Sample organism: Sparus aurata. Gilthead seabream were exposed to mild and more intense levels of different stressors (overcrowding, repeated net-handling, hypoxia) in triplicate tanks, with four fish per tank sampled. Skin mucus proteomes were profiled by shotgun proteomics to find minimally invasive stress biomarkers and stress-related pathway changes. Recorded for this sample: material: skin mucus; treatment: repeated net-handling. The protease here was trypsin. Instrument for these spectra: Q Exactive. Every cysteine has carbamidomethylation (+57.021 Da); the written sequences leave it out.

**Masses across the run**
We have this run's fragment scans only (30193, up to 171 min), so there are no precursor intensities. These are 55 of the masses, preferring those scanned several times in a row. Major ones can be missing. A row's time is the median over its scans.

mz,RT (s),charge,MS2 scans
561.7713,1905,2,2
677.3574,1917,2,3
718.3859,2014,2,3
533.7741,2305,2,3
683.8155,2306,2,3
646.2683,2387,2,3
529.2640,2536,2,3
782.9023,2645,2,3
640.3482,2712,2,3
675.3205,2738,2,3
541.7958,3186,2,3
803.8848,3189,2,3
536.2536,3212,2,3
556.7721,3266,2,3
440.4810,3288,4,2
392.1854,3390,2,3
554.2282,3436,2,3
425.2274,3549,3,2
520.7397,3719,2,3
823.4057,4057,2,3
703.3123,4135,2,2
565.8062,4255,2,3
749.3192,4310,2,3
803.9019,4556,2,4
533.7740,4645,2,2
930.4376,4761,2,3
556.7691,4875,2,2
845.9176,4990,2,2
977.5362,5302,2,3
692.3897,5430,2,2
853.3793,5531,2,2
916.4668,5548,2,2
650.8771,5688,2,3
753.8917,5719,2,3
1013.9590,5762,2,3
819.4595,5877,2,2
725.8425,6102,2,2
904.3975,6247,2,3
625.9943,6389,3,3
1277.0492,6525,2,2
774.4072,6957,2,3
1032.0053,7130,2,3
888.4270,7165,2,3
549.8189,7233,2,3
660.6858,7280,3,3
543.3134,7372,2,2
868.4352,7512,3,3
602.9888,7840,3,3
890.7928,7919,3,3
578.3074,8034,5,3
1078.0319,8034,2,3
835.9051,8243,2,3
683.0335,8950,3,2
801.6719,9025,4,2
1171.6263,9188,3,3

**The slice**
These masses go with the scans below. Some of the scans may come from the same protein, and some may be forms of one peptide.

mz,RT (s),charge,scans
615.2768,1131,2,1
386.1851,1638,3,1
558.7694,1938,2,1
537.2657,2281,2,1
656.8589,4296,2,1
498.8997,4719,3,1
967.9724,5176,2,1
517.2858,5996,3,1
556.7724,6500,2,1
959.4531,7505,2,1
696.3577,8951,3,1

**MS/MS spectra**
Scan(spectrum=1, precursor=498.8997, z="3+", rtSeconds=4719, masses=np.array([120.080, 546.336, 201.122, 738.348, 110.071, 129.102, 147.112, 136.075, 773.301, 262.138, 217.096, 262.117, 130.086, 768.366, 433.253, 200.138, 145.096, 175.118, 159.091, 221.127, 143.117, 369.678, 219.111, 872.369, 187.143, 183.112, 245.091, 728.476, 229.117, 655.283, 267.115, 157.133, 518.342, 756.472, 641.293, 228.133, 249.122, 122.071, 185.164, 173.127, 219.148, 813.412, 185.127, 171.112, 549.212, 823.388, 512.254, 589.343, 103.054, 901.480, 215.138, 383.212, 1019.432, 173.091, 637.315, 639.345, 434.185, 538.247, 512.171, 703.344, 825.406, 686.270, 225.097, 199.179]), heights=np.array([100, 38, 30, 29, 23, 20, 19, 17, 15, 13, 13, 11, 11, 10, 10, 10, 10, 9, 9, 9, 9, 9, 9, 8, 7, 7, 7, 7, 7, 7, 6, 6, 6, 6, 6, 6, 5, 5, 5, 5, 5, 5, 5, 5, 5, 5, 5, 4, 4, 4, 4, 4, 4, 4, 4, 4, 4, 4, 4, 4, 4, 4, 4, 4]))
Suggested sequence: FNLTFVSHDGDDK (prob. 99%)
From: threonine--tRNA ligase (TARS1, A0A671XGP8)
Fragment annotation: 110.071 = H immonium, 120.080 = F immonium, 129.102 = y1-H2O, 130.086 = y1-NH3, 147.112 = y1, 245.091 = b2-NH3, 262.117 = b2, 262.138 = y2, 434.185 = y4, 549.212 = y5, 686.270 = y6, 773.301 = y7, 872.369 = y8, 1019.432 = y9

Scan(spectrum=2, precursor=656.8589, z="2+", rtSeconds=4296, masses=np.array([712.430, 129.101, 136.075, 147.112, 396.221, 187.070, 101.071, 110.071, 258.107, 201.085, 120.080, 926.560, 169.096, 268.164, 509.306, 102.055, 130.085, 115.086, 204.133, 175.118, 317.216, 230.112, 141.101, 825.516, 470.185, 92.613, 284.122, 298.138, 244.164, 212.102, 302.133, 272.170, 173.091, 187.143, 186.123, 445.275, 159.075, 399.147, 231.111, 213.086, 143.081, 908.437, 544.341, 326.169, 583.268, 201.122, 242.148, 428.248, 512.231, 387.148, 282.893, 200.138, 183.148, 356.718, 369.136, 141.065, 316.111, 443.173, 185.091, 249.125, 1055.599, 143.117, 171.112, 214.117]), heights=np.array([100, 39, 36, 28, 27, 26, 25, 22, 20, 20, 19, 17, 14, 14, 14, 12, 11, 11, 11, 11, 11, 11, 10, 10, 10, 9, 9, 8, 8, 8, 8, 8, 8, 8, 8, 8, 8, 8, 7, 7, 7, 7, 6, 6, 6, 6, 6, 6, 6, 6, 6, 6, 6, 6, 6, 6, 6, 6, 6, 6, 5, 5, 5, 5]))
Suggested sequence: ADAETLPAVQIGK (prob. 99%)
From: 3'-phosphoadenosine 5'-phosphosulfate synthase 1 (PAPSS1, A0A671WZ79)
Fragment annotation: 101.071 = Q immonium, 102.055 = E immonium, 129.101 = y1-H2O, 130.085 = y1-NH3, 147.112 = y1, 159.075 = a2, 186.123 = y2-H2O, 187.070 = b2, 204.133 = y2, 230.112 = a3, 258.107 = b3, 268.164 = int(PAV), 284.122 = int(AET-H2O), 302.133 = int(AET), 316.111 = int(DAE), 317.216 = y3, 356.718 = y7++, 369.136 = b4-H2O, 387.148 = b4, 396.221 = int(PAVQ), 428.248 = y4-NH3, 445.275 = y4, 470.185 = b5-H2O, 509.306 = int(PAVQI), 544.341 = y5, 583.268 = b6-H2O, 712.430 = y7, 825.516 = y8, 926.560 = y9, 1055.599 = y10

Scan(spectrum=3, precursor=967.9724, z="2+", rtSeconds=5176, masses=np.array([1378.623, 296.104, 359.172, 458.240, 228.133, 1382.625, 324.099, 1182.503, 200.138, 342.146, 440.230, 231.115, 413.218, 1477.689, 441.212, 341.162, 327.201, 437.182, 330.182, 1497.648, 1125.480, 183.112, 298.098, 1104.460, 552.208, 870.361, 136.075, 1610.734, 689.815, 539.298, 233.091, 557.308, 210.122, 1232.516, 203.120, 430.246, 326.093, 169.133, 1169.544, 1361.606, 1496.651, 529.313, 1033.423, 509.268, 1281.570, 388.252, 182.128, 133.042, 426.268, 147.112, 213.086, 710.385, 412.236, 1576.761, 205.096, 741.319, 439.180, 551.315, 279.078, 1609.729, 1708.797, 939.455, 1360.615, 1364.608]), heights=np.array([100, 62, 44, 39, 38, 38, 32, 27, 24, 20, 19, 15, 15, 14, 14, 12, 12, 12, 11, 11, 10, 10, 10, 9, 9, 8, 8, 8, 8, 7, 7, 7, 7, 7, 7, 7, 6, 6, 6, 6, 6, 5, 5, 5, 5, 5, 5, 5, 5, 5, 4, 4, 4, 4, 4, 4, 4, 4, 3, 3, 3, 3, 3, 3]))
Suggested sequence: QVMVVPVGPTCEEYAQK (prob. 99%)
From: threonine--tRNA ligase (TARS1, A0A671XGP8)
Fragment annotation: 133.042 = C(cam) immonium, 136.075 = Y immonium, 147.112 = y1, 200.138 = a2, 203.120 = int(VM-CO), 210.122 = b2-H2O, 228.133 = b2, 231.115 = int(VM), 330.182 = int(VMV), 341.162 = b3-H2O, 342.146 = b3-NH3, 359.172 = b3, 430.246 = a4, 440.230 = b4-H2O, 441.212 = b4-NH3, 458.240 = b4, 509.268 = y4, 529.313 = a5, 539.298 = b5-H2O, 557.308 = b5, 689.815 = y12++, 1125.480 = y9, 1182.503 = y10, 1281.570 = y11, 1360.615 = y12-H2O, 1361.606 = y12-NH3, 1378.623 = y12, 1477.689 = y13, 1576.761 = y14
Apparently also in the isolation window: CYLDPDTENDASYGALK (2+, m/z 966.42): 324.099 = b2, 388.252 = y4, 437.182 = b3, 551.315 = y5, 552.208 = b4

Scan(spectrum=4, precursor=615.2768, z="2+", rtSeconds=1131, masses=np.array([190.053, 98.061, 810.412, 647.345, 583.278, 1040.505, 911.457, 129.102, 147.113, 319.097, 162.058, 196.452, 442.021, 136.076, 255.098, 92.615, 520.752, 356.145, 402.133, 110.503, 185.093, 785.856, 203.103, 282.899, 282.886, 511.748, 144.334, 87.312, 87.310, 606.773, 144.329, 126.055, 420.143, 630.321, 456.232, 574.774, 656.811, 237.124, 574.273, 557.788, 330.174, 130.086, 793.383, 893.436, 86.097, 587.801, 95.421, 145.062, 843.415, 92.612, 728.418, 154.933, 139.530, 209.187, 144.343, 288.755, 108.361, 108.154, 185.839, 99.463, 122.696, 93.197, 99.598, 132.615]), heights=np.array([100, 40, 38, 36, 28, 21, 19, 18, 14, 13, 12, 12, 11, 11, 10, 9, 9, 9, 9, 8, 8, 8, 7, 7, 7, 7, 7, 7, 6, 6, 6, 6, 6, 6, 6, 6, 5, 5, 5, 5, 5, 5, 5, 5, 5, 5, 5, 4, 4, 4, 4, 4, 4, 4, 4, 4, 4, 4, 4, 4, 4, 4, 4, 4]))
Suggested sequence: [+42.0106]-M[+15.9949]ETYGNSNKK (prob. 99%)
From: 3'-phosphoadenosine 5'-phosphosulfate synthase 1 (PAPSS1, A0A671WZ79)
Fragment annotation: 129.102 = y1-H2O, 130.086 = y1-NH3, 136.076 = Y immonium, 147.113 = y1, 162.058 = a1, 190.053 = b1, 255.098 = b2-CH4SO, 319.097 = b2, 356.145 = b3-CH4SO, 402.133 = b3-H2O, 420.143 = b3, 456.232 = y8++, 511.748 = y9-H2O++, 520.752 = y9++, 583.278 = precursor-CH4SO++, 630.321 = y6-NH3, 647.345 = y6, 793.383 = y7-NH3, 810.412 = y7, 911.457 = y8, 1040.505 = y9

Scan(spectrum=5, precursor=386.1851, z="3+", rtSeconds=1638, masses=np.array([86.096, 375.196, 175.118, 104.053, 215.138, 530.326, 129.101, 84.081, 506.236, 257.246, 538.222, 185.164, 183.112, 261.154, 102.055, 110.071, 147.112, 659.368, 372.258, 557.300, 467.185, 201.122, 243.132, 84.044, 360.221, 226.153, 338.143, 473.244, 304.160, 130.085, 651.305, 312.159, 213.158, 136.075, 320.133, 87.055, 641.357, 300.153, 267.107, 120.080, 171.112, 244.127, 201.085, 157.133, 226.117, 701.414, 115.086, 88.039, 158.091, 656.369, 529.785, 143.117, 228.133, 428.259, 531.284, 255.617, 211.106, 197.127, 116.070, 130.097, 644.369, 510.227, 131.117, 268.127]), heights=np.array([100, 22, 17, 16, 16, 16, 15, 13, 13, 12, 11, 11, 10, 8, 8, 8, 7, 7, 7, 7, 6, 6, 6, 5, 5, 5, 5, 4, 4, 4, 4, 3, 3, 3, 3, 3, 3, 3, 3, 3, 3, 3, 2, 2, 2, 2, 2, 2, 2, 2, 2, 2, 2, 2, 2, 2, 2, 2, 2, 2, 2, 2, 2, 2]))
Suggested sequence: AEHEALMAER (prob. 99%)
From: threonine--tRNA ligase (TARS1, A0A671XGP8)
Fragment annotation: 84.044 = E-H2O immonium, 86.096 = L/I immonium, 102.055 = E immonium, 104.053 = M immonium, 110.071 = H immonium, 158.091 = y1-NH3, 175.118 = y1, 201.085 = b2, 267.107 = int(EH), 304.160 = y2, 320.133 = b3-H2O, 338.143 = b3, 375.196 = y3, 467.185 = b4, 506.236 = y4, 510.227 = a5, 538.222 = b5, 651.305 = b6

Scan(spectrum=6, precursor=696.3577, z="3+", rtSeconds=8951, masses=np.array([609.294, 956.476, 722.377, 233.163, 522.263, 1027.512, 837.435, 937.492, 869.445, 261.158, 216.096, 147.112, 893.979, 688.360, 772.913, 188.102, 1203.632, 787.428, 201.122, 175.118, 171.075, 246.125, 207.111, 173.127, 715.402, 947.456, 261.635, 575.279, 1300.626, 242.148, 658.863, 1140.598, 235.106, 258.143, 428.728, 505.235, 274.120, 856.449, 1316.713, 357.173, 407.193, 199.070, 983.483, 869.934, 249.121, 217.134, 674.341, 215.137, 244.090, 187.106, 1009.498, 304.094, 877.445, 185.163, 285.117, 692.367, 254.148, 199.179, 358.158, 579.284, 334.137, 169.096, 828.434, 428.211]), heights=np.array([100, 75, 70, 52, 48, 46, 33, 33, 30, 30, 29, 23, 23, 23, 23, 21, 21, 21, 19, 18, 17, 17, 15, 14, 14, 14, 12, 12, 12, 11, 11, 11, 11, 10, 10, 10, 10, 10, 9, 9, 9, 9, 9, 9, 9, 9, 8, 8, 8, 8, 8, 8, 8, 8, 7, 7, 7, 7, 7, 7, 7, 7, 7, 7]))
Suggested sequence: LFADAGLVCIASFISPYSR (prob. 99%)
From: 3'-phosphoadenosine 5'-phosphosulfate synthase 1 (PAPSS1, A0A671WZ79)
Fragment annotation: 173.127 = int(IS-CO), 175.118 = y1, 201.122 = int(IS), 207.111 = int(SF-CO), 233.163 = a2, 235.106 = int(SF), 242.148 = int(AGL), 244.090 = int(DAG), 246.125 = int(CI-CO), 261.158 = b2, 261.635 = y4++, 274.120 = int(CI), 334.137 = int(FAD), 357.173 = int(DAGL), 505.235 = y4-NH3, 522.263 = y4, 575.279 = b6, 609.294 = y5, 688.360 = b7, 722.377 = y6, 787.428 = b8, 869.445 = y7, 947.456 = b9, 956.476 = y8, 1009.498 = y9-H2O, 1027.512 = y9, 1140.598 = y10, 1300.626 = y11

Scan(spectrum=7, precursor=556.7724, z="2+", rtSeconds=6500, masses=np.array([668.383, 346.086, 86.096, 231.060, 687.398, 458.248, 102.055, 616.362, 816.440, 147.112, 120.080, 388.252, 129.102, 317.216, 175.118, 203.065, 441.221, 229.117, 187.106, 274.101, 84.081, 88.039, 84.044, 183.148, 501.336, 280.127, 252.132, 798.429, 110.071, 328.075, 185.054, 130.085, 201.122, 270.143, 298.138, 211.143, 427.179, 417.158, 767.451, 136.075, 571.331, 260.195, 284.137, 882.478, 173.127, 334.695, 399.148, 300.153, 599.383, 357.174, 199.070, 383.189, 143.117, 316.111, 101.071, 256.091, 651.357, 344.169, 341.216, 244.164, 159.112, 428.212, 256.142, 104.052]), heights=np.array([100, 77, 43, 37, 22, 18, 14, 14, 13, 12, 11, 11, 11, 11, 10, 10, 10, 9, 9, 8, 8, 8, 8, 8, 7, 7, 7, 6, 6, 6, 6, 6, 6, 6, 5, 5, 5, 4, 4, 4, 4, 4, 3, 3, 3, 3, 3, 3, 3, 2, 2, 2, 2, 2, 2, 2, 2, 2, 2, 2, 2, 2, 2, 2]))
Suggested sequence: DDDVPLPWR (prob. 99%)
From: 3'-phosphoadenosine 5'-phosphosulfate synthase 1 (PAPSS1, A0A671WZ79)
Fragment annotation: 86.096 = L/I immonium, 88.039 = a1, 175.118 = y1, 183.148 = int(PL-CO), 203.065 = a2, 211.143 = int(PL), 231.060 = b2, 256.142 = int(PW-CO), 284.137 = int(PW), 328.075 = b3-H2O, 334.695 = y5++, 344.169 = y2-NH3, 346.086 = b3, 427.179 = int(DDVP), 441.221 = y3-NH3, 458.248 = y3, 571.331 = y4, 651.357 = y5-NH3, 668.383 = y5, 767.451 = y6, 882.478 = y7

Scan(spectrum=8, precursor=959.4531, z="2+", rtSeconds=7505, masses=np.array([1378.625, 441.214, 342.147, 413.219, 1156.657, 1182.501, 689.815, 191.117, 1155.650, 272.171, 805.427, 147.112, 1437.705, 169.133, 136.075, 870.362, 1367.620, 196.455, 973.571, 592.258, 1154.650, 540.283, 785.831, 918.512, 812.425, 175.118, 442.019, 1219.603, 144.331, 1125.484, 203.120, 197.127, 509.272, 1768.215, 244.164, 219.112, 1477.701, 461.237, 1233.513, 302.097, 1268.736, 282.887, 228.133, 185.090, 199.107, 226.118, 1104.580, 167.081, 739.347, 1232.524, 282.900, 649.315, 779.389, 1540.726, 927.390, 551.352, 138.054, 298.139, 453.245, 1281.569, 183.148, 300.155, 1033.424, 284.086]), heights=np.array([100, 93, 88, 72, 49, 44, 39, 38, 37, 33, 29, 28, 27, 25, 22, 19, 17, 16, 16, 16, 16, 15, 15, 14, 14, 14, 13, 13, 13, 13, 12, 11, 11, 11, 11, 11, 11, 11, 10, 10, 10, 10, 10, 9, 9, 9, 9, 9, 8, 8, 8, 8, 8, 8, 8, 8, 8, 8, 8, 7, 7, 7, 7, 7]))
Against scan 3, this peptide measures about 17.04 Da lighter. The peaks in common include scan 3's y1, y4, y9, y10, y11, y12, y12++ and y13. Shifted by that mass: that scan's b5 to 540.283.
Suggested sequence: [-17.0265]-QVMVVPVGPTCEEYAQK (prob. 90%)
From: threonine--tRNA ligase (TARS1, A0A671XGP8)
Fragment annotation: 136.075 = Y immonium, 147.112 = y1, 342.147 = b3, 413.219 = a4, 441.214 = b4, 509.272 = y4, 540.283 = b5, 689.815 = y12++, 739.347 = y13++, 927.390 = y7, 1125.484 = y9, 1182.501 = y10, 1281.569 = y11, 1378.625 = y12, 1477.701 = y13

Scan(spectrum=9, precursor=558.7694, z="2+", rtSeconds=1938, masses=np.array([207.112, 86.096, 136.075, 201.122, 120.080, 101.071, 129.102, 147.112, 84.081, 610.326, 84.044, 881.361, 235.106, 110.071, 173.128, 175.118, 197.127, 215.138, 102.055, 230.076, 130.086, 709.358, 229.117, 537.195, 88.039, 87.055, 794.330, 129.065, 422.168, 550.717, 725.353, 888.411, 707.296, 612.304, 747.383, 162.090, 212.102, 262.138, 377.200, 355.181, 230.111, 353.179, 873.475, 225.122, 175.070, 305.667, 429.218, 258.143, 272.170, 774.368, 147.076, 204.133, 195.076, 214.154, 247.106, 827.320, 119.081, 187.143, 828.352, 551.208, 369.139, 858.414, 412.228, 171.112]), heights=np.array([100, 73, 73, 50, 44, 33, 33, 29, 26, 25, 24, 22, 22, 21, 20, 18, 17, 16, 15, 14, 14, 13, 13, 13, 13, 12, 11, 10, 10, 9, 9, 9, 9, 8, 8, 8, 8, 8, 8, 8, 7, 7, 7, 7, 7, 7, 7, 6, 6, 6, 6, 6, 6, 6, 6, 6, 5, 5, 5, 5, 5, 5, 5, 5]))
Suggested sequence: DLYDPTHGAK (prob. 99%)
From: 3'-phosphoadenosine 5'-phosphosulfate synthase 1 (PAPSS1, A0A671WZ79)
Fragment annotation: 84.081 = K-NH3 immonium, 86.096 = L/I immonium, 88.039 = a1, 110.071 = H immonium, 129.102 = y1-H2O, 130.086 = y1-NH3, 136.075 = Y immonium, 147.112 = y1, 201.122 = a2, 229.117 = b2, 258.143 = y3-NH3, 305.667 = y6++, 412.228 = y4, 610.326 = y6, 725.353 = y7, 888.411 = y8
Apparently also in the isolation window: SFSSGIDCDK (2+, m/z 558.24): 235.106 = b2, 262.138 = y2, 422.168 = y3, 537.195 = y4, 707.296 = y6, 794.330 = y7, 881.361 = y8

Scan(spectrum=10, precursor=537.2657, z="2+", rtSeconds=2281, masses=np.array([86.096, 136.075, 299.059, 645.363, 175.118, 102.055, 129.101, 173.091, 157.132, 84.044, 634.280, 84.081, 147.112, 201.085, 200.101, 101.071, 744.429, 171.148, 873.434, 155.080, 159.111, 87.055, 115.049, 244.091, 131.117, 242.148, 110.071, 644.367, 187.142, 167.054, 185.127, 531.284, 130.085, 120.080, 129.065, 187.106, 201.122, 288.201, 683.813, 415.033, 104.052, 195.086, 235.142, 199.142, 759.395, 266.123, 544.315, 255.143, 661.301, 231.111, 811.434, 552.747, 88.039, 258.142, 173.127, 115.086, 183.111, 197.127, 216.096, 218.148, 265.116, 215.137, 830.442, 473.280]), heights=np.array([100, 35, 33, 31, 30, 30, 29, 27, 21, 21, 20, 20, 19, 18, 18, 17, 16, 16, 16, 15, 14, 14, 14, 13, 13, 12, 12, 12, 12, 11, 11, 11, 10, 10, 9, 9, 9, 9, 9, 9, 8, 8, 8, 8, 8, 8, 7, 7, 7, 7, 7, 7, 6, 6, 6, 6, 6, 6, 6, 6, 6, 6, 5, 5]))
Suggested sequence: AENDLNELR (prob. 99%)
From: WD repeat-containing protein 26 (WDR26, A0A671WVT3)
Fragment annotation: 84.044 = E-H2O immonium, 86.096 = L/I immonium, 87.055 = N immonium, 88.039 = D immonium, 102.055 = E immonium, 173.091 = a2, 175.118 = y1, 201.085 = b2, 288.201 = y2, 531.284 = y4, 644.367 = y5, 759.395 = y6, 873.434 = y7
Apparently also in the isolation window: GAAMVTAVAQR (2+, m/z 537.79): 129.065 = b2, 200.101 = b3, 473.280 = y4, 544.315 = y5, 645.363 = y6, 744.429 = y7

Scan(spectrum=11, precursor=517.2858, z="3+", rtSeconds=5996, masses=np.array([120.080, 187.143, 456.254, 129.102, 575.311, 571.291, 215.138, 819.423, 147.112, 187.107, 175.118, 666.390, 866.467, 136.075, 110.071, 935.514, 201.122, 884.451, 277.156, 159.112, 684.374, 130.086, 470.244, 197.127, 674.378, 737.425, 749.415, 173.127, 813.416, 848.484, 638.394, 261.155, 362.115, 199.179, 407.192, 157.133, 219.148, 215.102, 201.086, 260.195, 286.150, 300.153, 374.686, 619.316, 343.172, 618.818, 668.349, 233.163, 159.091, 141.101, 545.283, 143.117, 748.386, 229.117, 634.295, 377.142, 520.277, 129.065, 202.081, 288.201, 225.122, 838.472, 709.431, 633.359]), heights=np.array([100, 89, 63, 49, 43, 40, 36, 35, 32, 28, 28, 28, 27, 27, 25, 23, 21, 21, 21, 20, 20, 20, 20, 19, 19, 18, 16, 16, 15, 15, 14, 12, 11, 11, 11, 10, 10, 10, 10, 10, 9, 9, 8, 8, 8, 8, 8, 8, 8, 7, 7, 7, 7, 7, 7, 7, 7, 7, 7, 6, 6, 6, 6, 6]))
Suggested sequence: RGELPIAELTGHTR (prob. 99%)
From: WD repeat-containing protein 26 (WDR26, A0A671WVT3)
Fragment annotation: 110.071 = H immonium, 175.118 = y1, 277.156 = b5++, 286.150 = y5++, 300.153 = int(GEL), 343.172 = b3, 456.254 = b4, 470.244 = y4, 571.291 = y5, 638.394 = a6, 666.390 = b6, 684.374 = y6, 709.431 = a7, 737.425 = b7, 813.416 = y7, 838.472 = a8, 866.467 = b8, 884.451 = y8

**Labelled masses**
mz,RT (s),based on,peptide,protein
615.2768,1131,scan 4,[+42.0106]-M[+15.9949]ETYGNSNKK,PAPSS1
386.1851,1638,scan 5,AEHEALMAER,TARS1
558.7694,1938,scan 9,DLYDPTHGAK,PAPSS1
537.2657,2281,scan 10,AENDLNELR,WDR26
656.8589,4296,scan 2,ADAETLPAVQIGK,PAPSS1
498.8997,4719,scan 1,FNLTFVSHDGDDK,TARS1
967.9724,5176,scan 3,QVMVVPVGPTCEEYAQK,TARS1
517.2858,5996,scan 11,RGELPIAELTGHTR,WDR26
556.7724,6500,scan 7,DDDVPLPWR,PAPSS1
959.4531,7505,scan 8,[-17.0265]-QVMVVPVGPTCEEYAQK,TARS1
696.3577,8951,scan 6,LFADAGLVCIASFISPYSR,PAPSS1

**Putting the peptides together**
- Scans 1, 3, 5 and 8: 3 peptides of threonine--tRNA ligase (TARS1, A0A671XGP8). These scans cover residues 64-73, 570-582 and 619-635 of its 722 residues.
- Scans 2, 4, 6, 7 and 9: 5 peptides of 3'-phosphoadenosine 5'-phosphosulfate synthase 1 (PAPSS1, A0A671WZ79). These scans cover residues 1-10, 119-137, 249-261, 460-468 and 535-544 of its 624 residues.
- Scans 10 and 11: 2 peptides of WD repeat-containing protein 26 (WDR26, A0A671WVT3). These scans cover residues 180-188 and 603-616 of its 660 residues.